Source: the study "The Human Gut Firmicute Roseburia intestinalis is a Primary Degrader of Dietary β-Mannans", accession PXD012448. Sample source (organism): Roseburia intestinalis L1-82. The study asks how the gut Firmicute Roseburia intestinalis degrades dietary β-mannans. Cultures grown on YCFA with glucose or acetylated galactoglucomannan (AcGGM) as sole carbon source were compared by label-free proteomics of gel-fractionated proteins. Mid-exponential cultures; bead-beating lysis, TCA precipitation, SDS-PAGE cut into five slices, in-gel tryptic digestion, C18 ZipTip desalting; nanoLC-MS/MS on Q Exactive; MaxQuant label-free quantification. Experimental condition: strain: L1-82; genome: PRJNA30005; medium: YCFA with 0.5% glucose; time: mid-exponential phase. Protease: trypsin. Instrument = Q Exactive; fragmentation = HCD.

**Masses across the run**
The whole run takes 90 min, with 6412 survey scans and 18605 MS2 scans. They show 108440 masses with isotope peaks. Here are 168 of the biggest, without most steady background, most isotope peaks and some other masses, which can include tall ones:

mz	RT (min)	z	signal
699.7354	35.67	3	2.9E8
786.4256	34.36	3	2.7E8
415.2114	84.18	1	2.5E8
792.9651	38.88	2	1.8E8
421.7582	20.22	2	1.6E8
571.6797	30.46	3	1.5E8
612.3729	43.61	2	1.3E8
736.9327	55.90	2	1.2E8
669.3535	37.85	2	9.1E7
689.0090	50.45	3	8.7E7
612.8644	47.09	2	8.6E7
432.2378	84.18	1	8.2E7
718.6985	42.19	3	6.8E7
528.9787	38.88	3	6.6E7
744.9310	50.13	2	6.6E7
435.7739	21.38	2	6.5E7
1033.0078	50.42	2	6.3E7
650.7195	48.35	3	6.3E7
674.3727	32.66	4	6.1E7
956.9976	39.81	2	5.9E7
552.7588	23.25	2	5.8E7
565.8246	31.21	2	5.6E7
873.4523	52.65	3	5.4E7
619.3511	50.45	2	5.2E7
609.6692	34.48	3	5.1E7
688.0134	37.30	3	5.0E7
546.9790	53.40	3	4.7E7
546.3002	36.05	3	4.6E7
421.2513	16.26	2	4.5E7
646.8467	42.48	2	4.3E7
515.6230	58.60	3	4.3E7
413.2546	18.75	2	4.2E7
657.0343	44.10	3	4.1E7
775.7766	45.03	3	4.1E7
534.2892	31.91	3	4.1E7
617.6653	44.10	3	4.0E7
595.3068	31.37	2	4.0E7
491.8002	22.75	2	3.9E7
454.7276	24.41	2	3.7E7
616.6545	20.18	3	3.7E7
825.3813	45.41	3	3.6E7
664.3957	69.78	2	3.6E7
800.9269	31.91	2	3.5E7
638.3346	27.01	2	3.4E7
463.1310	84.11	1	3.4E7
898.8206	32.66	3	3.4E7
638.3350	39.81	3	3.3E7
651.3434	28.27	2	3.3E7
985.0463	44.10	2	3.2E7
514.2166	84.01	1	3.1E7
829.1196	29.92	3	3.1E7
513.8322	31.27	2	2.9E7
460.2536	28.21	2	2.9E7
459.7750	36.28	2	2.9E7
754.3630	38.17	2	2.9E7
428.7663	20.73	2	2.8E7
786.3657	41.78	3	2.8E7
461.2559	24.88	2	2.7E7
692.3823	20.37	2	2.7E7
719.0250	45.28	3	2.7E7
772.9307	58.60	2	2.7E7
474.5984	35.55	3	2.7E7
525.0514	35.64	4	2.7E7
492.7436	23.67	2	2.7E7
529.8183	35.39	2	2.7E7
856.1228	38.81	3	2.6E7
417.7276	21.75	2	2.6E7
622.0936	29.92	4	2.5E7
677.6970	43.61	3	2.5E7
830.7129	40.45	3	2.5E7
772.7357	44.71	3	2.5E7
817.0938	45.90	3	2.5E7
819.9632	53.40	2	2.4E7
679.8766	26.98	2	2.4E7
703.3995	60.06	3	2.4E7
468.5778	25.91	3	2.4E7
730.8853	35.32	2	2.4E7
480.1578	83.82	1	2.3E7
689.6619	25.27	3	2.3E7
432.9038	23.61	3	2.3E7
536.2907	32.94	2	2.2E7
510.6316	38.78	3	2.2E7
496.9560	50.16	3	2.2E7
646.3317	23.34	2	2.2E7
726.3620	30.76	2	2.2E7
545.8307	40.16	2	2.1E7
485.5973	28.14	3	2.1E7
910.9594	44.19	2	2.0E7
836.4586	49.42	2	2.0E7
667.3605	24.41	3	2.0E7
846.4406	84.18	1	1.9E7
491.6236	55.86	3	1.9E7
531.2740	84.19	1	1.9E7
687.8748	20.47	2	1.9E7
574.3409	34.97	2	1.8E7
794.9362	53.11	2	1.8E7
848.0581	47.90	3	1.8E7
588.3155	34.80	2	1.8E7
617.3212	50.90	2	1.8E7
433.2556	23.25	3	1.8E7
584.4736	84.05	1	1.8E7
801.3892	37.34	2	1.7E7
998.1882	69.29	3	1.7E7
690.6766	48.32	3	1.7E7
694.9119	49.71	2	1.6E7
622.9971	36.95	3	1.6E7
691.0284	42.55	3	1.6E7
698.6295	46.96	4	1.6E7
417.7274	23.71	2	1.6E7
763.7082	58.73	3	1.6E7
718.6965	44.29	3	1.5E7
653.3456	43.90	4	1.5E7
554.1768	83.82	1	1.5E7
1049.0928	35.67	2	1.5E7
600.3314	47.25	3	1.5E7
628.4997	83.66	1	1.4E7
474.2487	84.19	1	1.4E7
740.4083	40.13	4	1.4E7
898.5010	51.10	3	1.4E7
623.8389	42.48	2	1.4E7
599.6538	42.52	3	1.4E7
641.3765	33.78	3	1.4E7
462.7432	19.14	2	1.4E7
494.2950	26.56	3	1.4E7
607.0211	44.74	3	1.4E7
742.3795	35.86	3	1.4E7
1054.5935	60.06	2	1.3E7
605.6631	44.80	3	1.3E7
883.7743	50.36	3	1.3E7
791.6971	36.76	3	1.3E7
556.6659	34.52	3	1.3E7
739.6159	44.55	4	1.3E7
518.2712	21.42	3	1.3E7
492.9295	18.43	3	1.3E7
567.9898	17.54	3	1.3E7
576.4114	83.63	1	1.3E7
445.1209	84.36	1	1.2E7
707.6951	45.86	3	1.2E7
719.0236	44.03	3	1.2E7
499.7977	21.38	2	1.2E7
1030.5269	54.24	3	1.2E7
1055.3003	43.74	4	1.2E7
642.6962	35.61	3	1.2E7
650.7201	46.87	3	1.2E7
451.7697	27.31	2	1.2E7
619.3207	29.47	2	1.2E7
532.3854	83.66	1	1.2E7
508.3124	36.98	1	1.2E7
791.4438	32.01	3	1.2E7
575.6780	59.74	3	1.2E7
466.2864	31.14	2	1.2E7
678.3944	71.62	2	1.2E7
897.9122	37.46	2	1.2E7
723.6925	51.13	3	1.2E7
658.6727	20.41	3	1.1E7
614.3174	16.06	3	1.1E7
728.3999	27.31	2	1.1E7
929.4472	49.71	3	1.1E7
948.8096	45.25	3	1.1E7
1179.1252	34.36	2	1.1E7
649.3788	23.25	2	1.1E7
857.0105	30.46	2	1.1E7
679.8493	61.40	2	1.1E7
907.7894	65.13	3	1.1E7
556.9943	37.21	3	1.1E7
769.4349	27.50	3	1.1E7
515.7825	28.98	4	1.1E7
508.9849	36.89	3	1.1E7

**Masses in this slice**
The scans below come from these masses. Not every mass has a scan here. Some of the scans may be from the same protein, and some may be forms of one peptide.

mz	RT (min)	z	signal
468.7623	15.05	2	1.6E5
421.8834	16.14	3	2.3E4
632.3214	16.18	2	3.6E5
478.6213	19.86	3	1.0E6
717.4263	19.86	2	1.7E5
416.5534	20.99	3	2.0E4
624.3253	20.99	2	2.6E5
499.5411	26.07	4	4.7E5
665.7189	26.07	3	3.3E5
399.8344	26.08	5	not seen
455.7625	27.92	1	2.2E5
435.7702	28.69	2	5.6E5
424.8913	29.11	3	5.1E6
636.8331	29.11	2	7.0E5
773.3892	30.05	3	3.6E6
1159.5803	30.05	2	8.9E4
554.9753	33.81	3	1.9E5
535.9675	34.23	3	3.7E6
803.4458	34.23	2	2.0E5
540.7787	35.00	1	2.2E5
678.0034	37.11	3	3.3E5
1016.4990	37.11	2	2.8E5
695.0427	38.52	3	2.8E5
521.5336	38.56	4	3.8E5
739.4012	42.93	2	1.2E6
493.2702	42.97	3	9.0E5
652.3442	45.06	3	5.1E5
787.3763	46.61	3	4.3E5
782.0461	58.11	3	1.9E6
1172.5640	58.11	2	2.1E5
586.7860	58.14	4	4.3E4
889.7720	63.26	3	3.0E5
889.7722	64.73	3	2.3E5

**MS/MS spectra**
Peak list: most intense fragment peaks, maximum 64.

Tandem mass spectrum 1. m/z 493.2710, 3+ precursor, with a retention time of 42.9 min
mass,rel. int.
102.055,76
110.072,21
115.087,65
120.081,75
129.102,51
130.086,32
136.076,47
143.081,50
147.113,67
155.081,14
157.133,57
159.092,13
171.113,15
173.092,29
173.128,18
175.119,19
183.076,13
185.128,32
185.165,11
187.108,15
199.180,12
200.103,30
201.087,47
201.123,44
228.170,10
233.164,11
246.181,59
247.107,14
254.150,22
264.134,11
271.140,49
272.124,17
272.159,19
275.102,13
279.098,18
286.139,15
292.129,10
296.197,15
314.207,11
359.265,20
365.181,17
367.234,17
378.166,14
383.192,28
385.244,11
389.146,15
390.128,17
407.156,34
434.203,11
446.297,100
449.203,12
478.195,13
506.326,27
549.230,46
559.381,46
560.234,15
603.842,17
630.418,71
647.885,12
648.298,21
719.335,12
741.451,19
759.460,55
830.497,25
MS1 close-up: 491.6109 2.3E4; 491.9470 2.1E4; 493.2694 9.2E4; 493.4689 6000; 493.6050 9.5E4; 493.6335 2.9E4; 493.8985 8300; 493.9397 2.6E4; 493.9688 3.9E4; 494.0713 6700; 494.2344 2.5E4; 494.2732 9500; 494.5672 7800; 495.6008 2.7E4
Sequence: AAQYDVAEAISLVK
How sure: 0.99
Protein: Large ribosomal subunit protein uL1 (rplA, C7G6S5)
Fragment ions: 102.055 imm E; 115.087 a2; 129.102 y1-H2O; 130.086 y1-NH3; 136.076 imm Y; 143.081 b2; 147.113 y1; 157.133 internal AI-CO; 171.113 internal VA; 173.092 internal AE-CO; 173.128 internal IS-CO; 183.076 internal AE-H2O; 185.128 internal AI; 200.103 internal AQ; 201.087 internal AE; 201.123 internal IS; 228.170 y2-H2O; 246.181 y2; 254.150 internal AIS-H2O; 264.134 internal QY-CO; 271.140 b3; 272.124 internal AEA; 272.159 internal AIS; 279.098 internal YD; 286.139 internal DVA; 292.129 internal QY; 296.197 internal ISL-H2O; 314.207 internal ISL; 359.265 y3; 378.166 internal YDV; 385.244 internal AISL; 407.156 internal QYD; 434.203 b4; 446.297 y4; 449.203 internal YDVA; 478.195 internal AQYD; 549.230 b5; 559.381 y5; 630.418 y6; 648.298 b6; 719.335 b7; 741.451 y7-H2O; 759.460 y7; 830.497 y8

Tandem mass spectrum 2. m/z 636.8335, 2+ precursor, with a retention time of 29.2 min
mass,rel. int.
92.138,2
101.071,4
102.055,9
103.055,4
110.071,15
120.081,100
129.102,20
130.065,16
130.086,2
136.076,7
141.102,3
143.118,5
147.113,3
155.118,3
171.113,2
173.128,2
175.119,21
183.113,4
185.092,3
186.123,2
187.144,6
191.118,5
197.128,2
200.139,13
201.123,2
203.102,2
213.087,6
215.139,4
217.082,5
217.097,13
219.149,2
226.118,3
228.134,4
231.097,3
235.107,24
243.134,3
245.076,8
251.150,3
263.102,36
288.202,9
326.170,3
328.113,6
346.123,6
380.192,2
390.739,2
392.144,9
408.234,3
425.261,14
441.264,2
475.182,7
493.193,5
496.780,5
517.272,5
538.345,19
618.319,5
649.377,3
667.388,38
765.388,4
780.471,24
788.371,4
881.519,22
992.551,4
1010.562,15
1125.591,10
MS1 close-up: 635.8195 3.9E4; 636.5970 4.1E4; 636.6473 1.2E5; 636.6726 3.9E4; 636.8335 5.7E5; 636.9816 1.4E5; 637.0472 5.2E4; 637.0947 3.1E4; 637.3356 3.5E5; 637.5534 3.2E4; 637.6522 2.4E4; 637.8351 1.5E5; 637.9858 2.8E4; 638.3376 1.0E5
Sequence: FDETIELHIR
How sure: 0.99
Protein: Large ribosomal subunit protein uL1 (rplA, C7G6S5)
Fragment ions: 102.055 imm E; 110.071 imm H; 120.081 imm F; 175.119 y1; 187.144 internal TI-CO; 197.128 internal TI-H2O; 203.102 internal ET-CO; 213.087 internal ET-H2O; 215.139 internal TI; 217.082 internal DE-CO; 231.097 internal ET; 235.107 a2; 243.134 internal IE; 245.076 internal DE; 251.150 internal LH; 263.102 b2; 288.202 y2; 328.113 internal DET-H2O; 346.123 internal DET; 380.192 internal ELH; 390.739 y6^2; 392.144 b3; 408.234 y3-NH3; 425.261 y3; 441.264 y7^2; 475.182 b4-H2O; 493.193 b4; 496.780 y8-H2O^2; 538.345 y4; 649.377 y5-H2O; 667.388 y5; 780.471 y6; 881.519 y7; 992.551 y8-H2O; 1010.562 y8; 1125.591 y9

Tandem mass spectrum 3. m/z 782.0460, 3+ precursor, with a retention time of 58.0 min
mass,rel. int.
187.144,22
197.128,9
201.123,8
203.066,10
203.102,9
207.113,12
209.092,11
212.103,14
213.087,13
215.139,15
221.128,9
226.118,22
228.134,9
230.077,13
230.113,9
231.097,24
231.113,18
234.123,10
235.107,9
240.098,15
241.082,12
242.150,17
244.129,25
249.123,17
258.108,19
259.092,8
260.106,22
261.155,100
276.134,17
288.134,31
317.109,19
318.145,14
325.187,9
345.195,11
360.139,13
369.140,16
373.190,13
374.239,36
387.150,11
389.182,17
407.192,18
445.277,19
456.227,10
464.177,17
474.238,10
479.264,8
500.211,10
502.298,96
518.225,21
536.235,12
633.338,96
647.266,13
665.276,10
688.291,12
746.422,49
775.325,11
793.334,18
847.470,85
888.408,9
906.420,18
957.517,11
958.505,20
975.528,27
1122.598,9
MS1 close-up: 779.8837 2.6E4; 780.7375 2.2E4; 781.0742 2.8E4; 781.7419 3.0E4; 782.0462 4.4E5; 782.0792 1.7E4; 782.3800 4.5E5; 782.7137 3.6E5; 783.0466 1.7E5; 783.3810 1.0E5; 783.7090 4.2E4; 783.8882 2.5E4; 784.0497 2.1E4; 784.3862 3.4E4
Sequence: ASFTEEQLSDNFQTLMGAINK
How sure: 0.99
Protein: Large ribosomal subunit protein uL1 (rplA, C7G6S5)
Fragment ions: 187.144 internal TL-CO; 197.128 internal TL-H2O; 201.123 internal LS; 203.066 internal SD; 203.102 internal TE-CO; 207.113 internal SF-CO; 212.103 internal QT-H2O; 213.087 internal TE-H2O; 215.139 internal TL; 221.128 internal FT-CO; 228.134 internal IN; 230.077 internal DN; 230.113 internal QT; 231.097 internal TE; 231.113 internal FT-H2O; 235.107 internal SF; 240.098 internal EQ-H2O; 241.082 internal EE-H2O; 242.150 internal QL; 244.129 y2-NH3; 249.123 internal FT; 258.108 internal EQ; 259.092 internal EE; 260.106 internal MGA; 261.155 y2; 276.134 internal FQ; 288.134 b3-H2O; 317.109 internal SDN; 360.139 internal TEE; 369.140 internal EEQ-H2O; 373.190 internal LMGA; 374.239 y3; 387.150 internal EEQ; 389.182 b4-H2O; 407.192 b4; 445.277 y4; 464.177 internal SDNF; 474.238 internal QTLM; 479.264 y9-H2O^2; 502.298 y5; 518.225 b5-H2O; 536.235 b5; 633.338 y6; 647.266 b6-H2O; 665.276 b6; 746.422 y7; 775.325 b7-H2O; 793.334 b7; 847.470 y8; 888.408 b8-H2O; 906.420 b8; 957.517 y9-H2O; 958.505 y9-NH3; 975.528 y9; 1122.598 y10

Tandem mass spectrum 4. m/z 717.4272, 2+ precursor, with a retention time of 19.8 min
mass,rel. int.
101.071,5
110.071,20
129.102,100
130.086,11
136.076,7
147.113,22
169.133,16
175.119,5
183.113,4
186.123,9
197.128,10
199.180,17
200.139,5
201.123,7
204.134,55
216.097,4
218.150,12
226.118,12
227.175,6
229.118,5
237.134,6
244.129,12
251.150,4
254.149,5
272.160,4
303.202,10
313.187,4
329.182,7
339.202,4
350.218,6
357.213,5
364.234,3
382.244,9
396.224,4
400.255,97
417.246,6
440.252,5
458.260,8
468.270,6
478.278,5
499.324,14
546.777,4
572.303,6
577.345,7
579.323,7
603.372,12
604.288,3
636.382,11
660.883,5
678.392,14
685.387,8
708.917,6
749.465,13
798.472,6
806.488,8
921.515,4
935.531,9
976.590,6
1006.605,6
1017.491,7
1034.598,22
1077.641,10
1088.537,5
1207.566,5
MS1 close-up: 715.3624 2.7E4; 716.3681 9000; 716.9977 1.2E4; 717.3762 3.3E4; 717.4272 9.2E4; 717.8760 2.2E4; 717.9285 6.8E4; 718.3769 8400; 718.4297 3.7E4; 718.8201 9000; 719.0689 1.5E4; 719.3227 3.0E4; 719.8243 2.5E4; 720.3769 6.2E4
Sequence: LDKTNIIHVPVGK
How sure: 0.99
Protein: Large ribosomal subunit protein uL1 (rplA, C7G6S5)
Fragment ions: 110.071 imm H; 129.102 y1-H2O; 130.086 y1-NH3; 147.113 y1; 169.133 internal VP-CO; 186.123 y2-H2O; 197.128 internal VP; 199.180 internal II-CO; 201.123 a2; 204.134 y2; 216.097 internal TN; 227.175 internal II; 229.118 b2; 237.134 internal HV; 244.129 internal DK; 251.150 internal IH; 254.149 internal PVG; 303.202 y3; 329.182 internal TNI; 339.202 b3-H2O; 350.218 internal IHV; 357.213 b3; 364.234 internal IIH; 382.244 y4-H2O; 400.255 y4; 440.252 b4-H2O; 458.260 b4; 468.270 b8^2; 478.278 internal NIIH; 499.324 y5; 572.303 b5; 603.372 y11^2; 636.382 y6; 660.883 y12^2; 685.387 b6; 708.917 precursor-NH3^2; 749.465 y7; 798.472 b7; 935.531 b8; 976.590 y9; 1006.605 a9; 1034.598 b9; 1077.641 y10

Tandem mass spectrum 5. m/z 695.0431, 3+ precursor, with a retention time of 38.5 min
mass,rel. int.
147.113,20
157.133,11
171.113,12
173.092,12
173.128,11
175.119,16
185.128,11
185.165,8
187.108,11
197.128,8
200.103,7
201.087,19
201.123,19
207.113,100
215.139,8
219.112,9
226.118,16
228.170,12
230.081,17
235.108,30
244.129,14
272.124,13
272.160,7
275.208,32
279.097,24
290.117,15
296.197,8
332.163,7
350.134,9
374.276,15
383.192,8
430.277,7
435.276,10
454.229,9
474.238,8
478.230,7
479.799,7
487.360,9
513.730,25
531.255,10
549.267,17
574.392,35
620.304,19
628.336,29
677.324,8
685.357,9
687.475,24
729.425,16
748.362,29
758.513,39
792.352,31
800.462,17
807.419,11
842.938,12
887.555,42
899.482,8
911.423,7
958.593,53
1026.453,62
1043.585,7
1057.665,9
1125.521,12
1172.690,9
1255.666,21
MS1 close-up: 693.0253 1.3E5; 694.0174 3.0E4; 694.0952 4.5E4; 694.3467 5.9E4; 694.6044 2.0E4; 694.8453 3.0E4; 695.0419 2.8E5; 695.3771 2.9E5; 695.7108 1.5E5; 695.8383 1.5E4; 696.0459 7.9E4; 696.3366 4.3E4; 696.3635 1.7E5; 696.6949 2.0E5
Sequence: SFDKAAQYDVAEAISLVKK
How sure: 0.99
Protein: Large ribosomal subunit protein uL1 (rplA, C7G6S5)
Fragment ions: 147.113 y1; 157.133 internal AI-CO; 171.113 internal VA; 173.092 internal AE-CO; 173.128 internal IS-CO; 185.128 internal AI; 200.103 internal AQ; 201.087 internal AE; 201.123 internal IS; 207.113 a2; 228.170 internal VK; 235.108 b2; 244.129 internal DK; 272.124 internal AEA; 272.160 internal AIS; 275.208 y2; 279.097 internal YD; 350.134 b3; 374.276 y3; 435.276 y8-H2O^2; 478.230 b4; 479.799 y9^2; 487.360 y4; 513.730 b9^2; 531.255 b5-H2O; 549.267 b5; 574.392 y5; 620.304 b6; 687.475 y6; 748.362 b7; 758.513 y7; 887.555 y8; 911.423 b8; 958.593 y9; 1026.453 b9; 1057.665 y10; 1125.521 b10; 1172.690 y11

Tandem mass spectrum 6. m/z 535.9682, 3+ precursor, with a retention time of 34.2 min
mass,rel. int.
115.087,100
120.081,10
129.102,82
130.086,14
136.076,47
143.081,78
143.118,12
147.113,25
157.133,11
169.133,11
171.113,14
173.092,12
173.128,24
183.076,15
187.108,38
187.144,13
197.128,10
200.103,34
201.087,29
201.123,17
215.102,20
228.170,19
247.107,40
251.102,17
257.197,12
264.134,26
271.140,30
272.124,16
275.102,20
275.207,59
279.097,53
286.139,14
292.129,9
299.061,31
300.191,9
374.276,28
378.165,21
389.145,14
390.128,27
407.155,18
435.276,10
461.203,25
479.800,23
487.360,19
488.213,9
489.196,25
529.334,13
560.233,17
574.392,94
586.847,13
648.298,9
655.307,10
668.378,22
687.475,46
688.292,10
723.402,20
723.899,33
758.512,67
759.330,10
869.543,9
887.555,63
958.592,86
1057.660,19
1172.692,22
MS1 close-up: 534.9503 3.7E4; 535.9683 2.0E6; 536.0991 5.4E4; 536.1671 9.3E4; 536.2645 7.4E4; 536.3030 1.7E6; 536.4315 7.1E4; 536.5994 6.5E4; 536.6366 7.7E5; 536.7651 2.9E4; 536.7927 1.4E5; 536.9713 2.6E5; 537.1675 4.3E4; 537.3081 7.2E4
Relative to scan 1, the neutral mass is about 128.09 Da heavier. Recurring here: scan 1's b2, b3, b6 and y1. Moved by the same mass: that scan's y2 to 374.276 (y3 here), y3 to 487.360 (y4 here), y4 to 574.392 (y5 here), y5 to 687.475 (y6 here), y6 to 758.512 (y7 here).
Sequence: AAQYDVAEAISLVKK
How sure: 0.99
Protein: Large ribosomal subunit protein uL1 (rplA, C7G6S5)
Fragment ions: 115.087 a2; 129.102 y1-H2O; 130.086 y1-NH3; 136.076 imm Y; 143.081 b2; 143.118 internal VA-CO; 147.113 y1; 171.113 internal VA; 173.092 internal AE-CO; 173.128 internal IS-CO; 183.076 internal AE-H2O; 187.108 internal DV-CO; 200.103 internal AQ; 201.087 internal AE; 201.123 internal IS; 215.102 internal DV; 228.170 internal VK; 251.102 internal YD-CO; 257.197 y2-H2O; 264.134 internal QY-CO; 271.140 b3; 272.124 internal AEA; 275.207 y2; 279.097 internal YD; 286.139 internal DVA; 292.129 internal QY; 300.191 internal SLV; 374.276 y3; 378.165 internal YDV; 407.155 internal QYD; 435.276 y8-H2O^2; 479.800 y9^2; 487.360 y4; 529.334 y10^2; 574.392 y5; 586.847 y11^2; 648.298 b6; 668.378 y12^2; 687.475 y6; 723.402 y13-H2O^2; 723.899 y13-NH3^2; 758.512 y7; 869.543 y8-H2O; 887.555 y8; 958.592 y9; 1057.660 y10; 1172.692 y11

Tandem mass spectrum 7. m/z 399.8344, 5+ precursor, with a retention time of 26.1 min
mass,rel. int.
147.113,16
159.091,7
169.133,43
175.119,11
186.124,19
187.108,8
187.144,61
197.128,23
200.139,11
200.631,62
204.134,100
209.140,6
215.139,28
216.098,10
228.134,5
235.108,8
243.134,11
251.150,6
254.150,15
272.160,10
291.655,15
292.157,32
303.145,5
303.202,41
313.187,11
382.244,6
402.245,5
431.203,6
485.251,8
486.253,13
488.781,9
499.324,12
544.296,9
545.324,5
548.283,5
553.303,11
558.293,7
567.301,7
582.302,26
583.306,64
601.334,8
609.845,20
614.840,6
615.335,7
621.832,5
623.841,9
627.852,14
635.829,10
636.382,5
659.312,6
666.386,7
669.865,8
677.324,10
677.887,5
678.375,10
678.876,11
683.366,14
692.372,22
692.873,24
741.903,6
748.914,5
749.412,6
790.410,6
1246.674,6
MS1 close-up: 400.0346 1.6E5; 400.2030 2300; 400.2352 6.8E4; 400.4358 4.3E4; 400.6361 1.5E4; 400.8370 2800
Against scan 4, this peptide measures about 561.30 Da heavier. The peaks in common include that scan's y1, y2, y3, y5 and y6. Shifted by that mass, divided by the ion's charge: that scan's b2 to 790.410 (b6 here), b6 to 1246.674 (b10 here), b8^2 to 748.914 (b12^2 here).
Sequence: IEYRLDKTNIIHVPVGK
How sure: 0.99
Protein: Large ribosomal subunit protein uL1 (rplA, C7G6S5)
Fragment ions: 147.113 y1; 186.124 y2-H2O; 187.108 y2-NH3; 200.631 y4^2; 204.134 y2; 215.139 a2; 243.134 b2; 254.150 internal PVG; 303.202 y3; 382.244 y4-H2O; 499.324 y5; 548.283 internal YRLD; 558.293 b9-H2O^2; 567.301 b9^2; 614.840 b10-H2O^2; 615.335 b10-NH3^2; 623.841 b10^2; 636.382 y6; 748.914 b12^2; 749.412 b12^2 iso1; 790.410 b6; 1246.674 b10

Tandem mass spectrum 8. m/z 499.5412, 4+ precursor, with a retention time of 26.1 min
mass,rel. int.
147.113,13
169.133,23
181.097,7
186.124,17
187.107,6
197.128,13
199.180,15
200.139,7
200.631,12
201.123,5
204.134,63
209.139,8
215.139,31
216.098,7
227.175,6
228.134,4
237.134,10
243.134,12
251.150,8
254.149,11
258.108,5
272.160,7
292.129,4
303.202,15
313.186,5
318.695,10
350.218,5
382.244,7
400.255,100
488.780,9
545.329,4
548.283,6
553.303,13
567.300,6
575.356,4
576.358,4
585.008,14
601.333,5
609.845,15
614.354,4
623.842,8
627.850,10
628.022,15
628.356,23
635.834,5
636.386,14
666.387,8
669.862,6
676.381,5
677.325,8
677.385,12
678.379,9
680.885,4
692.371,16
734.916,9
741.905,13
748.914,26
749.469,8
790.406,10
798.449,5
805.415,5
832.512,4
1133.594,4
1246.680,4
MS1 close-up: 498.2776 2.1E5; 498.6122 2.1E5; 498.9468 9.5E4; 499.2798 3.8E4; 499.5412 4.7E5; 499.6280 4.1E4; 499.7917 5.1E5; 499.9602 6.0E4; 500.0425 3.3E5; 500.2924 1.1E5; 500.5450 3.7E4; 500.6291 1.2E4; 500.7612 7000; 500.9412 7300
Same neutral mass as scan 7, in a different charge state and at about the same time. Shared peaks include scan 7's b10, b10^2, b12^2, y1, y2, y3, y4^2 and y6.
Sequence: IEYRLDKTNIIHVPVGK
How sure: 0.99
Protein: Large ribosomal subunit protein uL1 (rplA, C7G6S5)
Fragment ions: 147.113 y1; 169.133 internal VP-CO; 186.124 y2-H2O; 187.107 y2-NH3; 197.128 internal VP; 199.180 internal II-CO; 200.139 internal NI-CO; 200.631 y4^2; 204.134 y2; 209.139 internal HV-CO; 215.139 a2; 216.098 internal TN; 227.175 internal II; 228.134 internal NI; 237.134 internal HV; 243.134 b2; 251.150 internal IH; 254.149 internal PVG; 303.202 y3; 318.695 y6^2; 350.218 internal IHV; 382.244 y4-H2O; 400.255 y4; 548.283 internal YRLD; 567.300 b9^2; 585.008 y15^3; 623.842 b10^2; 628.022 y16^3; 628.356 y16^3 iso1; 636.386 y6; 748.914 b12^2; 749.469 y7; 790.406 b6; 798.449 b13^2; 1133.594 b9; 1246.680 b10

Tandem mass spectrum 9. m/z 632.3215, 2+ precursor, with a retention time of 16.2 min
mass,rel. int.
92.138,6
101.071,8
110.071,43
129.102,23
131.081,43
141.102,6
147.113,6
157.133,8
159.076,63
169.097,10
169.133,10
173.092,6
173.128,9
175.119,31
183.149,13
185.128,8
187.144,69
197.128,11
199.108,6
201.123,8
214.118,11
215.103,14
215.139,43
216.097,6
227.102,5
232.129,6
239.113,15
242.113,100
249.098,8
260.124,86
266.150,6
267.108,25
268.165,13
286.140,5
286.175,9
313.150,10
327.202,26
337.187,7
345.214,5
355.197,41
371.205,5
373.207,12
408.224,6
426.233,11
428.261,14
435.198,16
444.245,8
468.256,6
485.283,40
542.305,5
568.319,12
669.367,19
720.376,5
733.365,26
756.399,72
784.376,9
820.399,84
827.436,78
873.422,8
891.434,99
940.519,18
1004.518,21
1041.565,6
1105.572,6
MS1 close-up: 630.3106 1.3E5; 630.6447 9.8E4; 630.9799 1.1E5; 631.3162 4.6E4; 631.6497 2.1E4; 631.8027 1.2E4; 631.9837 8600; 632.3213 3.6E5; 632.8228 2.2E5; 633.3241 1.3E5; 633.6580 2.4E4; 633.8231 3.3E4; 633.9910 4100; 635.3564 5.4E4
Sequence: SATLASTM[Oxidation]GPGVR
How sure: 0.99
Protein: Large ribosomal subunit protein uL1 (rplA, C7G6S5)
Fragment ions: 131.081 a2; 157.133 internal LA-CO; 159.076 b2; 173.092 internal AT; 175.119 y1; 185.128 internal LA; 187.144 internal TL-CO; 197.128 internal TL-H2O; 215.139 internal TL; 232.129 a3; 242.113 b3-H2O; 260.124 b3; 268.165 internal ATL-H2O; 286.175 internal ATL; 345.214 a4; 355.197 b4-H2O; 373.207 b4; 426.233 b5-H2O; 428.261 y4; 444.245 b5; 468.256 y5-NH3; 485.283 y5; 568.319 y6-CH4SO; 669.367 y7-CH4SO; 733.365 y7; 756.399 y8-CH4SO; 820.399 y8; 827.436 y9-CH4SO; 873.422 y9-H2O; 891.434 y9; 940.519 y10-CH4SO; 1004.518 y10; 1041.565 y11-CH4SO; 1105.572 y11

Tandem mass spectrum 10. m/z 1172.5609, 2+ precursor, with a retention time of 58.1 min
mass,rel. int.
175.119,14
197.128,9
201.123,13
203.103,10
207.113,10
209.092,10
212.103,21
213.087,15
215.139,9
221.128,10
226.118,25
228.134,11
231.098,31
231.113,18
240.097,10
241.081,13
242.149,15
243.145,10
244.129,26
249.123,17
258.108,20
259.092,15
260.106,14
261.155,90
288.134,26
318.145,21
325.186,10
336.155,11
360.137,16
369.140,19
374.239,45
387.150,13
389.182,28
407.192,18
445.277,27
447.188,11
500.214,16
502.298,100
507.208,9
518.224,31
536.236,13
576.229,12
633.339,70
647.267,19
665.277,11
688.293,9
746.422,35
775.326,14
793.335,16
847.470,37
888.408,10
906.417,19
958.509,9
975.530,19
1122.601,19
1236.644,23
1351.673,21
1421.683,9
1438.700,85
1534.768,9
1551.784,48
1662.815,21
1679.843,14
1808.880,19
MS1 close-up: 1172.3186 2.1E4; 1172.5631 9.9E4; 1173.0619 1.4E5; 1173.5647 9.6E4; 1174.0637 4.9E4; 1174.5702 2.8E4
The same neutral mass as scan 3, in a different charge state and at about the same time. Shared peaks include that scan's y3, y4, y5, y6, y7, y8, y9 and y10.
Sequence: ASFTEEQLSDNFQTLMGAINK
How sure: 0.99
Protein: Large ribosomal subunit protein uL1 (rplA, C7G6S5)
Fragment ions: 197.128 internal TL-H2O; 201.123 internal LS; 203.103 internal TE-CO; 213.087 internal TE-H2O; 215.139 internal TL; 221.128 internal FT-CO; 228.134 internal IN; 231.098 internal TE; 231.113 internal FT-H2O; 240.097 internal EQ-H2O; 241.081 internal EE-H2O; 242.149 internal QL; 243.145 y2-H2O; 244.129 y2-NH3; 249.123 internal FT; 258.108 internal EQ; 259.092 internal EE; 260.106 internal MGA; 261.155 y2; 288.134 b3-H2O; 318.145 internal SFT-H2O; 336.155 internal SFT; 360.137 internal TEE; 369.140 internal EEQ-H2O; 374.239 y3; 387.150 internal EEQ; 389.182 b4-H2O; 407.192 b4; 445.277 y4; 502.298 y5; 507.208 internal FTEE; 518.224 b5-H2O; 536.236 b5; 633.339 y6; 647.267 b6-H2O; 665.277 b6; 746.422 y7; 775.326 b7-H2O; 793.335 b7; 847.470 y8; 888.408 b8-H2O; 906.417 b8; 958.509 y9-NH3; 975.530 y9; 1122.601 y10; 1236.644 y11; 1351.673 y12; 1421.683 y13-NH3; 1438.700 y13; 1534.768 y14-NH3; 1551.784 y14; 1662.815 y15-NH3; 1679.843 y15; 1808.880 y16

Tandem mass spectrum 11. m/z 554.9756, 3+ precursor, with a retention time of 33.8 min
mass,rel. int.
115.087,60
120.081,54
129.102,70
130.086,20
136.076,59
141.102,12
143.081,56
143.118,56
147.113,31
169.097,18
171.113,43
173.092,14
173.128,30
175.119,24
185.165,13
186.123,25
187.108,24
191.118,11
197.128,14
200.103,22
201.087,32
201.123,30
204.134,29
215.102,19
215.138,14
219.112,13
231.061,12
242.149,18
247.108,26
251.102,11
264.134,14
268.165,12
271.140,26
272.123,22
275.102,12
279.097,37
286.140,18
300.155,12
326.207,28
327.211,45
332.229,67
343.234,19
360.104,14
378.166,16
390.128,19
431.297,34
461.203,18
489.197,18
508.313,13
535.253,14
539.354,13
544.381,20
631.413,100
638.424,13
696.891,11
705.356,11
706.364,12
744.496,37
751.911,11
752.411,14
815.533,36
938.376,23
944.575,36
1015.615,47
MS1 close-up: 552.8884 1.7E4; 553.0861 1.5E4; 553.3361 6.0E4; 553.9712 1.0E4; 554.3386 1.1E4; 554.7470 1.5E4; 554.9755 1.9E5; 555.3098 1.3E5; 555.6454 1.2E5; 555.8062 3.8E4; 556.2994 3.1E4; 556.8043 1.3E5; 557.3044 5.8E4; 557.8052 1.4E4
Relative to scan 6, this peptide measures about 57.02 Da heavier. The peaks in common include scan 6's b2, b3 and y1. Shifted by that mass: that scan's y2 to 332.229, y3 to 431.297, y4 to 544.381, y5 to 631.413, y6 to 744.496.
Sequence: AAQYDVAEAISLVK[Carbamidomethyl]K
How sure: 0.70
Protein: Large ribosomal subunit protein uL1 (rplA, C7G6S5), if the peptide is right
Fragment ions: 115.087 a2; 129.102 y1-H2O; 130.086 y1-NH3; 136.076 imm Y; 143.081 b2; 147.113 y1; 271.140 b3; 272.123 internal AEA; 286.140 internal DVA; 300.155 internal VAE; 332.229 y2; 378.166 internal YDV; 431.297 y3; 508.313 y9^2; 544.381 y4; 631.413 y5; 696.891 y12^2; 744.496 y6; 751.911 y13-H2O^2; 752.411 y13-NH3^2; 815.533 y7; 944.575 y8; 1015.615 y9

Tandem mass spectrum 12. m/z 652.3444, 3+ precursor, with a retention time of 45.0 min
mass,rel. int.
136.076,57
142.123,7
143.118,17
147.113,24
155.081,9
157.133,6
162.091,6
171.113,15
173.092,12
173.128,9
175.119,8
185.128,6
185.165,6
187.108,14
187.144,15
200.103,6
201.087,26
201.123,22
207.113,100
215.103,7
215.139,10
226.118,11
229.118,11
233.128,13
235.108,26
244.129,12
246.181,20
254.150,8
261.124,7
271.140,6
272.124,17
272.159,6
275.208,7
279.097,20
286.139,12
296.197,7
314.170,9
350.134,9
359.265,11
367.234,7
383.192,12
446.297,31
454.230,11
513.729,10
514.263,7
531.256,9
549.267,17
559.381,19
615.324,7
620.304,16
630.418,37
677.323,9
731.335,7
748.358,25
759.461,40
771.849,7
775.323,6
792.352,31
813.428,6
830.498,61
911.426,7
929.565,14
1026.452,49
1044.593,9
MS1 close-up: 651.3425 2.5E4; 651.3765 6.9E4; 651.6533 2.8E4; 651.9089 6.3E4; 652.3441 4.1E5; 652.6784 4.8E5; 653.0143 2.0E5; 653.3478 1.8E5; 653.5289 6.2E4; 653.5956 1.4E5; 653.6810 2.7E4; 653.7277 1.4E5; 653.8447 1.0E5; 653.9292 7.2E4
Against scan 5, the neutral mass is about 128.10 Da lighter. Shared peaks include that scan's b3, b5, b6, b7, b8, b9, b9^2 and y1. Shifted by that mass: scan 5's y3 to 246.181 (y2 here), y4 to 359.265 (y3 here), y5 to 446.297 (y4 here), y6 to 559.381 (y5 here), y7 to 630.418 (y6 here).
Sequence: SFDKAAQYDVAEAISLVK
How sure: 0.99
Protein: Large ribosomal subunit protein uL1 (rplA, C7G6S5)
Fragment ions: 136.076 imm Y; 143.118 internal VA-CO; 147.113 y1; 157.133 internal AI-CO; 171.113 internal VA; 173.092 internal AE-CO; 173.128 internal IS-CO; 185.128 internal AI; 187.108 internal DV-CO; 200.103 internal AQ; 201.087 internal AE; 201.123 internal IS; 207.113 a2; 215.103 internal DV; 215.139 y4-NH3^2; 235.108 b2; 244.129 internal DK; 246.181 y2; 254.150 internal AIS-H2O; 271.140 internal AAQ; 272.124 internal AEA; 272.159 internal AIS; 279.097 internal YD; 286.139 internal DVA; 314.170 internal EAI; 350.134 b3; 359.265 y3; 446.297 y4; 513.729 b9^2; 531.256 b5-H2O; 549.267 b5; 559.381 y5; 620.304 b6; 630.418 y6; 731.335 b7-NH3; 748.358 b7; 759.461 y7; 830.498 y8; 911.426 b8; 929.565 y9; 1026.452 b9; 1044.593 y10

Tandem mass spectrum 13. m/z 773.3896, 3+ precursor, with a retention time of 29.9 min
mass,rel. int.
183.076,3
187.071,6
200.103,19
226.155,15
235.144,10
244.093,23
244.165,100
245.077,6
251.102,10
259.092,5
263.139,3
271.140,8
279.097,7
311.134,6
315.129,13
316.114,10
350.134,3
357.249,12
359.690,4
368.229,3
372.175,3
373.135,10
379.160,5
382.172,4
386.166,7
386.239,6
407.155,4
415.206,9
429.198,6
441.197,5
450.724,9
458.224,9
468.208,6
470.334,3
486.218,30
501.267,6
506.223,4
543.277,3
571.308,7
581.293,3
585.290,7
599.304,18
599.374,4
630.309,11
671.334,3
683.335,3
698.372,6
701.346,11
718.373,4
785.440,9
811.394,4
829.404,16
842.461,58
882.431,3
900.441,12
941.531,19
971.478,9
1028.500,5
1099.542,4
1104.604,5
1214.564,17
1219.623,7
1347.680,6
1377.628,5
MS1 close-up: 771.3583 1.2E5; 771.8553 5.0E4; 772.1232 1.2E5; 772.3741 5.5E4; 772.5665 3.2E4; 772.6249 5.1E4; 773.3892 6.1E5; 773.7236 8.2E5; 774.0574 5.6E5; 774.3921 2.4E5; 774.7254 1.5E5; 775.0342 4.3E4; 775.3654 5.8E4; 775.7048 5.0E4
Sequence: GTKVDEAQAAGADYVGGEELIPK
How sure: 0.99
Protein: Large ribosomal subunit protein uL1 (rplA, C7G6S5)
Fragment ions: 187.071 internal AD; 200.103 internal AQ; 226.155 y2-H2O; 235.144 internal YV-CO; 244.093 internal GAD; 244.165 y2; 245.077 internal DE; 251.102 internal DY-CO; 259.092 internal EE; 263.139 internal YV; 271.140 internal AQA; 279.097 internal DY; 315.129 internal AGAD; 316.114 internal DEA; 350.134 internal ADY; 357.249 y3; 368.229 b4-H2O; 372.175 internal EEL; 373.135 internal GGEE; 386.239 b4; 407.155 internal GADY; 415.206 b8^2; 429.198 internal GEEL; 450.724 b9^2; 470.334 y4; 501.267 b5; 599.374 y5; 630.309 b6; 683.335 b7-H2O; 701.346 b7; 785.440 y7; 811.394 b8-H2O; 829.404 b8; 842.461 y8; 882.431 b9-H2O; 900.441 b9; 941.531 y9; 971.478 b10; 1028.500 b11; 1099.542 b12; 1214.564 b13; 1219.623 y11; 1347.680 y13; 1377.628 b14

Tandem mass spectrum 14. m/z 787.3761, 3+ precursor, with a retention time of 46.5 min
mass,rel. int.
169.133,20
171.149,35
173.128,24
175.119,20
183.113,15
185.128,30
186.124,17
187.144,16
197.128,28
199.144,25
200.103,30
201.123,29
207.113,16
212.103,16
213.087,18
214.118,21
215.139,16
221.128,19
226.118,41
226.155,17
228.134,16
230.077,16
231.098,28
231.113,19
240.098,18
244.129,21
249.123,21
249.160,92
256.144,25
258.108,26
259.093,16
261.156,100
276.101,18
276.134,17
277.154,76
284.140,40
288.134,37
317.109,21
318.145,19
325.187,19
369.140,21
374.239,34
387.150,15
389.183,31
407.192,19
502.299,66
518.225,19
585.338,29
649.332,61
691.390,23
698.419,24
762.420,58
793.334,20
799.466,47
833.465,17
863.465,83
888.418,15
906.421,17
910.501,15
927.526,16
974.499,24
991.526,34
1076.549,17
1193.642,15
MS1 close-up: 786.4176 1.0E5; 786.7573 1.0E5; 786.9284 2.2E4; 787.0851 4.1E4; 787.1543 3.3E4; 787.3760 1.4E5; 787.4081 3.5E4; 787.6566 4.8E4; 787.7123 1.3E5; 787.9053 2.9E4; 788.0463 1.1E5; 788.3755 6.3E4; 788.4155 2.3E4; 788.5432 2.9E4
Relative to scan 3, this peptide measures about 15.99 Da heavier. The peaks in common include scan 3's b4, b7, b8, y2, y3 and y5. Shifted by that mass: scan 3's y6 to 649.332, y7 to 762.420, y8 to 863.465, y9 to 991.526.
Sequence: ASFTEEQLSDNFQTLM[Oxidation]GAINK
How sure: 0.99
Protein: Large ribosomal subunit protein uL1 (rplA, C7G6S5)
Fragment ions: 244.129 y2-NH3; 261.156 y2; 276.101 internal M[Oxidation]GA; 288.134 b3-H2O; 317.109 internal SDN; 369.140 internal EEQ-H2O; 374.239 y3; 387.150 internal EEQ; 389.183 b4-H2O; 407.192 b4; 502.299 y5; 518.225 b5-H2O; 585.338 y6-CH4SO; 649.332 y6; 698.419 y7-CH4SO; 762.420 y7; 793.334 b7; 799.466 y8-CH4SO; 863.465 y8; 906.421 b8; 927.526 y9-CH4SO; 974.499 y9-NH3; 991.526 y9

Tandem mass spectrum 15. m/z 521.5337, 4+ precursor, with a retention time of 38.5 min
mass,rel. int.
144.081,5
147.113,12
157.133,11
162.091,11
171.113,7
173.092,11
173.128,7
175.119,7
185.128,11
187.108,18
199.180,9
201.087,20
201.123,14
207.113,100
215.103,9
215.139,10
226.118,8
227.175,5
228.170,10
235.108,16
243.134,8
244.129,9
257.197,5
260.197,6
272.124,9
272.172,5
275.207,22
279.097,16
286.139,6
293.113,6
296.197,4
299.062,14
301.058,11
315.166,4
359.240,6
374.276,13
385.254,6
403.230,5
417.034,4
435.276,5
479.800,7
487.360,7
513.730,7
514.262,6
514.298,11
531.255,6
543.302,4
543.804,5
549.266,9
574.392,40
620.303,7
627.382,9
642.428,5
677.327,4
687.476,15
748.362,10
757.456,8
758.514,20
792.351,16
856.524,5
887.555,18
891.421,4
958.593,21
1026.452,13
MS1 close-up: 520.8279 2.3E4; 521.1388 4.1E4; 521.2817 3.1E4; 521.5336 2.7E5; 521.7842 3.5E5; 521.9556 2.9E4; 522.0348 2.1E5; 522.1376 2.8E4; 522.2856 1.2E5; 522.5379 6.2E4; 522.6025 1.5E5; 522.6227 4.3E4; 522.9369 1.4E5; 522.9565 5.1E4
Same neutral mass as scan 5, at another charge and at about the same time. Shared peaks include that scan's y3, y4, y5, y6, y7, y8, y9 and y9^2.
Sequence: SFDKAAQYDVAEAISLVKK
How sure: 0.99
Protein: Large ribosomal subunit protein uL1 (rplA, C7G6S5)
Fragment ions: 147.113 y1; 157.133 internal AI-CO; 171.113 internal VA; 173.092 internal AE-CO; 173.128 internal IS-CO; 185.128 internal AI; 187.108 internal DV-CO; 201.087 internal AE; 201.123 internal IS; 207.113 a2; 215.103 internal DV; 228.170 internal VK; 235.108 b2; 244.129 internal DK; 257.197 y2-H2O; 272.124 internal AEA; 275.207 y2; 279.097 internal YD; 286.139 internal DVA; 315.166 internal DKA; 374.276 y3; 435.276 y8-H2O^2; 479.800 y9^2; 487.360 y4; 513.730 b9^2; 531.255 b5-H2O; 549.266 b5; 574.392 y5; 620.303 b6; 687.476 y6; 748.362 b7; 758.514 y7; 887.555 y8; 958.593 y9; 1026.452 b9

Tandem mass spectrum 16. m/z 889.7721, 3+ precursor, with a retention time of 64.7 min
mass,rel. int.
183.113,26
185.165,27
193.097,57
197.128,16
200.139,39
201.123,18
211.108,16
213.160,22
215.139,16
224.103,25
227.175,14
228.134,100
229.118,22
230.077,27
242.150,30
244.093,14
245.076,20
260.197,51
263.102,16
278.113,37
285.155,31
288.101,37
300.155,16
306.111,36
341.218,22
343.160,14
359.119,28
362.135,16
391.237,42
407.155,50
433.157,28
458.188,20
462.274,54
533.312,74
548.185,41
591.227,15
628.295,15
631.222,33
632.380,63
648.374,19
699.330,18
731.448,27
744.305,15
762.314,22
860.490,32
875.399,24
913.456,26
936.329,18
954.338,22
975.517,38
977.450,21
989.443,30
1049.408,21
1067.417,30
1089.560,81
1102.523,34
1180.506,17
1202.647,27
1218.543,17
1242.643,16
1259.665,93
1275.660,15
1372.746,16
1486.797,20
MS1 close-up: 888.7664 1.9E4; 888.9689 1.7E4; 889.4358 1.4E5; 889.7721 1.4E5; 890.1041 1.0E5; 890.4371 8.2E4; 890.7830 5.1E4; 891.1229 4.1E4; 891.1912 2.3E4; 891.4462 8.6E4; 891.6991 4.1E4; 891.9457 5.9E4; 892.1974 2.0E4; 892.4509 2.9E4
Sequence: IQNEGWLDFDVVVATPDM[Oxidation]MGVVGR with an M+3 precursor
How sure: 0.20
Other contenders: IQNEGWLDFDVVVATPDMM[Oxidation]GVVGR with an M+3 precursor 0.20
The site of the modification is ambiguous.
Protein: Large ribosomal subunit protein uL1 (rplA, C7G6S5), if the peptide is right
Fragment ions, taking the likeliest candidate: 242.150 b2; 913.456 y9-CH4SO; 977.450 y9; 1218.543 b10

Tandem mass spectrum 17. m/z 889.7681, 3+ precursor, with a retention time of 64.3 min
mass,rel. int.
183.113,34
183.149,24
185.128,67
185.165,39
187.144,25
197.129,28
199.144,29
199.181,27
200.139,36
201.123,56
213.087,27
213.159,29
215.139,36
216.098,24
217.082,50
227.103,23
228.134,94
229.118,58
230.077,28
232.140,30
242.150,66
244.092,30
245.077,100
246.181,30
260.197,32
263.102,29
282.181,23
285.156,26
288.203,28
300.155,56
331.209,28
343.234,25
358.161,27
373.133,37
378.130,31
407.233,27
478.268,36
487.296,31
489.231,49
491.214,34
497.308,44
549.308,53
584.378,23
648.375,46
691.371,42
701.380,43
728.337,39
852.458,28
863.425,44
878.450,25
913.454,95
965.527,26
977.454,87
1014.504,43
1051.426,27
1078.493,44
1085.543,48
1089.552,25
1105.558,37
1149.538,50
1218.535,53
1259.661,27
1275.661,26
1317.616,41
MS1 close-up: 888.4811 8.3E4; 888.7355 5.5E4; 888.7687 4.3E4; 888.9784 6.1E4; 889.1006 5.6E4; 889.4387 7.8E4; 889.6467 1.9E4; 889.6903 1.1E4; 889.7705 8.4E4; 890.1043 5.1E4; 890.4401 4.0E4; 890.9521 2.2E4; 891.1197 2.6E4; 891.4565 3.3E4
Sequence: IQNEGWLDFDVVVATPDM[Oxidation]MGVVGR with an M+3 precursor
How sure: 0.45
Other contenders: IQNEGWLDFDVVVATPDMM[Oxidation]GVVGR with an M+3 precursor 0.40
The site of the modification is ambiguous.
Protein: Large ribosomal subunit protein uL1 (rplA, C7G6S5)
Fragment ions, taking the likeliest candidate: 232.140 y2; 242.150 b2; 331.209 y3; 378.130 internal DFD; 487.296 y5; 489.231 y9^2; 491.214 internal LDFD; 701.380 y7-CH4SO; 728.337 b6; 913.454 y9-CH4SO; 977.454 y9; 1014.504 y10-CH4SO; 1078.493 y10; 1085.543 y11-CH4SO; 1149.538 y11; 1218.535 b10; 1317.616 b11

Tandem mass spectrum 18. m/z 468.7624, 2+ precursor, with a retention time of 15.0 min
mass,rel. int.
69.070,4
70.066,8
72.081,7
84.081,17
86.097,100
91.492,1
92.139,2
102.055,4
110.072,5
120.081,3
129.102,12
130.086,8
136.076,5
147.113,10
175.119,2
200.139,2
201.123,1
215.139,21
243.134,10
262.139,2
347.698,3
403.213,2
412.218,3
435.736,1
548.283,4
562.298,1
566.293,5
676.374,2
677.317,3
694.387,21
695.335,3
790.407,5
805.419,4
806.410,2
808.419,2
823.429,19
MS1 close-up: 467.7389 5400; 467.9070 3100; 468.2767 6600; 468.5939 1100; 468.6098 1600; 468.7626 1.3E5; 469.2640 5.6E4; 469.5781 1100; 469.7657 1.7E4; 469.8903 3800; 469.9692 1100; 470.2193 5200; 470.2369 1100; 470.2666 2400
Against scan 7, this peptide measures about 1058.63 Da lighter. The peaks in common include scan 7's b2, b6 and y1.
Sequence: IEYRLDK
How sure: 0.99
Protein: Large ribosomal subunit protein uL1 (rplA, C7G6S5)
Fragment ions: 84.081 imm K-NH3; 86.097 imm L/I; 102.055 imm E; 129.102 y1-H2O; 130.086 y1-NH3; 136.076 imm Y; 147.113 y1; 215.139 a2; 243.134 b2; 262.139 y2; 347.698 y5^2; 403.213 y6-H2O^2; 412.218 y6^2; 548.283 internal YRLD; 562.298 b4; 676.374 y5-H2O; 694.387 y5; 790.407 b6; 805.419 y6-H2O; 806.410 y6-NH3; 823.429 y6

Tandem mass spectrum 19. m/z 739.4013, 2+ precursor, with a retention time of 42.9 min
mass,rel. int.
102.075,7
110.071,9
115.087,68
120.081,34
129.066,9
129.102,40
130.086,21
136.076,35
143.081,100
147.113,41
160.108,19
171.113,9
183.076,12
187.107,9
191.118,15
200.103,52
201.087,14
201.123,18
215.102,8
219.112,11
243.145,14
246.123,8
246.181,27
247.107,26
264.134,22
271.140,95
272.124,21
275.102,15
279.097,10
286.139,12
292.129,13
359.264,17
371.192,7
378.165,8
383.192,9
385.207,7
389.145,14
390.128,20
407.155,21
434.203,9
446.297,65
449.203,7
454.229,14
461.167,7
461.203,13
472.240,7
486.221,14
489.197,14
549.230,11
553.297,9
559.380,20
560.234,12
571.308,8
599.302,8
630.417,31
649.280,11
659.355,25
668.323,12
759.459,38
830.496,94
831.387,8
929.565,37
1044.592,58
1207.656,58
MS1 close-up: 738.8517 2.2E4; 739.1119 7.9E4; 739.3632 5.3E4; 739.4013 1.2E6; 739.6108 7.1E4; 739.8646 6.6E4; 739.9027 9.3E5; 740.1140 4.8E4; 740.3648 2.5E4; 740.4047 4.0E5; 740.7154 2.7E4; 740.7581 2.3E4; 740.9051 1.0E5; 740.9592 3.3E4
The same neutral mass as scan 1, at another charge and at about the same time. The peaks in common include scan 1's y1, y2, y3, y4, y5, y6, y7 and y8.
Sequence: AAQYDVAEAISLVK
How sure: 0.99
Protein: Large ribosomal subunit protein uL1 (rplA, C7G6S5)
Fragment ions: 115.087 a2; 129.102 y1-H2O; 130.086 y1-NH3; 136.076 imm Y; 143.081 b2; 147.113 y1; 171.113 internal VA; 183.076 internal AE-H2O; 187.107 internal DV-CO; 200.103 internal AQ; 201.087 internal AE; 201.123 internal IS; 215.102 internal DV; 243.145 a3; 246.181 y2; 264.134 internal QY-CO; 271.140 b3; 272.124 internal AEA; 279.097 internal YD; 286.139 internal DVA; 292.129 internal QY; 359.264 y3; 371.192 internal VAEA; 378.165 internal YDV; 385.207 internal AEAI; 407.155 internal QYD; 434.203 b4; 446.297 y4; 449.203 internal YDVA; 549.230 b5; 559.380 y5; 630.417 y6; 659.355 y12-H2O^2; 759.459 y7; 830.496 y8; 929.565 y9; 1044.592 y10; 1207.656 y11

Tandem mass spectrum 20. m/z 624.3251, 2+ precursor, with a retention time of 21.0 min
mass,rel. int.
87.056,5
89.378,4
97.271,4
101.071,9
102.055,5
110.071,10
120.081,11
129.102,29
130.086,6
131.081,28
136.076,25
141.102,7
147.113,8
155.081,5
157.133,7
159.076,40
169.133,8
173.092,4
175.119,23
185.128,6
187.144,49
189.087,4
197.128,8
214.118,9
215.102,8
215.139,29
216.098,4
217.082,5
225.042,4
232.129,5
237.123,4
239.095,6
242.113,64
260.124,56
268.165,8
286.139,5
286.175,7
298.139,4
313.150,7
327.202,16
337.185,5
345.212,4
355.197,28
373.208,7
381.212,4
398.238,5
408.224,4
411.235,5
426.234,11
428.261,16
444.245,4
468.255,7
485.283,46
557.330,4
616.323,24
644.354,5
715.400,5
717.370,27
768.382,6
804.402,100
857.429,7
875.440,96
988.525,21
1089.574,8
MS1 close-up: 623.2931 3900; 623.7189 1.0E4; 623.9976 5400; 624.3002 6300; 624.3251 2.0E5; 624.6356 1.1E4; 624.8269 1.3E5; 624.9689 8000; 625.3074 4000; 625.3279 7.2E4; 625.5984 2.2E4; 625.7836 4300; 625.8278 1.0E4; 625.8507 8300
Against scan 9, this peptide measures about 15.99 Da lighter. The peaks in common include scan 9's b2, b3, b4, b5, y1, y4 and y5. Shifted by that mass: scan 9's y7 to 717.370, y8 to 804.402, y9 to 875.440, y10 to 988.525, y11 to 1089.574.
Sequence: SATLASTMGPGVR
How sure: 0.99
Protein: Large ribosomal subunit protein uL1 (rplA, C7G6S5)
Fragment ions: 131.081 a2; 155.081 internal GP; 157.133 internal LA-CO; 159.076 b2; 173.092 internal AT; 175.119 y1; 185.128 internal LA; 187.144 internal TL-CO; 189.087 internal ST; 197.128 internal TL-H2O; 215.139 internal TL; 232.129 a3; 242.113 b3-H2O; 260.124 b3; 268.165 internal ATL-H2O; 286.175 internal ATL; 345.212 a4; 355.197 b4-H2O; 373.208 b4; 411.235 y4-NH3; 426.234 b5-H2O; 428.261 y4; 444.245 b5; 468.255 y5-NH3; 485.283 y5; 616.323 y6; 717.370 y7; 804.402 y8; 857.429 y9-H2O; 875.440 y9; 988.525 y10; 1089.574 y11

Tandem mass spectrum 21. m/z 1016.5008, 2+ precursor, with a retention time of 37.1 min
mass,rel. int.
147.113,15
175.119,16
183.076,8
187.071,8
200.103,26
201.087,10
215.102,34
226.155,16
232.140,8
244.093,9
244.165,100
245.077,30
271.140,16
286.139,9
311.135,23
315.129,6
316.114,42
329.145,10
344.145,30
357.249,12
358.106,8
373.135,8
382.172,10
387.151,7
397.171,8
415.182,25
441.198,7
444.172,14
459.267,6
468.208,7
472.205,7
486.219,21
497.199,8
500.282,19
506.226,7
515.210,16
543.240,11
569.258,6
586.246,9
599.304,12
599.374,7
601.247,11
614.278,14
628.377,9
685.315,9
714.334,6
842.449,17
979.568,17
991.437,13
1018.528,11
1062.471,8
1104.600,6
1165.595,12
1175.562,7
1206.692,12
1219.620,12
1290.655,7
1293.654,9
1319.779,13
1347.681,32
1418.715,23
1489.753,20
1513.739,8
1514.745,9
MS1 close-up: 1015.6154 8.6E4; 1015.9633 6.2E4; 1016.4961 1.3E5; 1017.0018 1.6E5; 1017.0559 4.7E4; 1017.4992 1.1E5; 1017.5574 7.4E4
Against scan 13, the neutral mass is about 286.16 Da lighter. The peaks in common include that scan's y2, y3, y5, y11 and y13. Moved by the same mass: that scan's b5 to 215.102 (b2 here), b6 to 344.145 (b3 here), b7 to 415.182 (b4 here), b8 to 543.240 (b5 here), b9 to 614.278 (b6 here).
Sequence: VDEAQAAGADYVGGEELIPK
How sure: 0.99
Protein: Large ribosomal subunit protein uL1 (rplA, C7G6S5)
Fragment ions: 147.113 y1; 183.076 internal EA-H2O; 187.071 internal AD; 200.103 internal AQ; 201.087 internal EA; 215.102 b2; 226.155 y2-H2O; 244.093 internal GAD; 244.165 y2; 245.077 internal DE; 271.140 internal AQA; 311.135 internal EAQ-H2O; 315.129 internal AGAD; 316.114 internal DEA; 329.145 internal EAQ; 344.145 b3; 357.249 y3; 373.135 internal GGEE; 397.171 b4-H2O; 415.182 b4; 444.172 internal DEAQ; 543.240 b5; 599.374 y5; 614.278 b6; 685.315 b7; 1104.600 y10; 1219.620 y11; 1290.655 y12; 1347.681 y13; 1418.715 y14; 1489.753 y15

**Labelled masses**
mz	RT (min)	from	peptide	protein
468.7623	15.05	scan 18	IEYRLDK	rplA
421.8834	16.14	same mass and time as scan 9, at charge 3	SATLASTM[Oxidation]GPGVR	rplA
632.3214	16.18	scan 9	SATLASTM[Oxidation]GPGVR	rplA
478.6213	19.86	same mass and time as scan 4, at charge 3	LDKTNIIHVPVGK	rplA
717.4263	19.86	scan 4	LDKTNIIHVPVGK	rplA
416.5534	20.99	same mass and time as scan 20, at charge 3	SATLASTMGPGVR	rplA
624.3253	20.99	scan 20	SATLASTMGPGVR	rplA
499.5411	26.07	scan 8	IEYRLDKTNIIHVPVGK	rplA
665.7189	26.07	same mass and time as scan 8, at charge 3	IEYRLDKTNIIHVPVGK	rplA
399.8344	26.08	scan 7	IEYRLDKTNIIHVPVGK	rplA
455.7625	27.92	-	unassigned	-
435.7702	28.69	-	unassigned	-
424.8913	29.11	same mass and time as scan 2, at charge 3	FDETIELHIR	rplA
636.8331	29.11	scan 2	FDETIELHIR	rplA
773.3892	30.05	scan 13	GTKVDEAQAAGADYVGGEELIPK	rplA
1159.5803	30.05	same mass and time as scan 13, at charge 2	GTKVDEAQAAGADYVGGEELIPK	rplA
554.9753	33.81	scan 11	AAQYDVAEAISLVK[Carbamidomethyl]K (uncertain)	rplA, if the peptide is right
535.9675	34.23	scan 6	AAQYDVAEAISLVKK	rplA
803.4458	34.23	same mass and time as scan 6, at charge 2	AAQYDVAEAISLVKK	rplA
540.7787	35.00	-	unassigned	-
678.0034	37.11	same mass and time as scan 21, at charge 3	VDEAQAAGADYVGGEELIPK	rplA
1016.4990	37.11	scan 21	VDEAQAAGADYVGGEELIPK	rplA
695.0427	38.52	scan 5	SFDKAAQYDVAEAISLVKK	rplA
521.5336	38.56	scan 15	SFDKAAQYDVAEAISLVKK	rplA
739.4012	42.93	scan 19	AAQYDVAEAISLVK	rplA
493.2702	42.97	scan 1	AAQYDVAEAISLVK	rplA
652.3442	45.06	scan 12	SFDKAAQYDVAEAISLVK	rplA
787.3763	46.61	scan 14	ASFTEEQLSDNFQTLM[Oxidation]GAINK	rplA
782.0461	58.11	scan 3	ASFTEEQLSDNFQTLMGAINK	rplA
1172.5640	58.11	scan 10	ASFTEEQLSDNFQTLMGAINK	rplA
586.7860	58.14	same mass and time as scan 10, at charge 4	ASFTEEQLSDNFQTLMGAINK	rplA
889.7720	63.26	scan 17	IQNEGWLDFDVVVATPDM[Oxidation]MGVVGR with an M+3 precursor (site uncertain)	rplA
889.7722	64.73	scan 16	IQNEGWLDFDVVVATPDM[Oxidation]MGVVGR with an M+3 precursor (only a guess)	rplA, if the peptide is right

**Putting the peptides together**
- Scans 1, 2, 3, 4, 5, 6, 7, 8, 9, 10, 12, 13, 14, 15, 17, 18, 19, 20 and 21: 13 peptides of Large ribosomal subunit protein uL1 (rplA, C7G6S5). These scans cover residues 13-31, 37-46, 80-126, 161-198 and 211-223 of its 231 residues. Scans 11 and 16 may belong here too.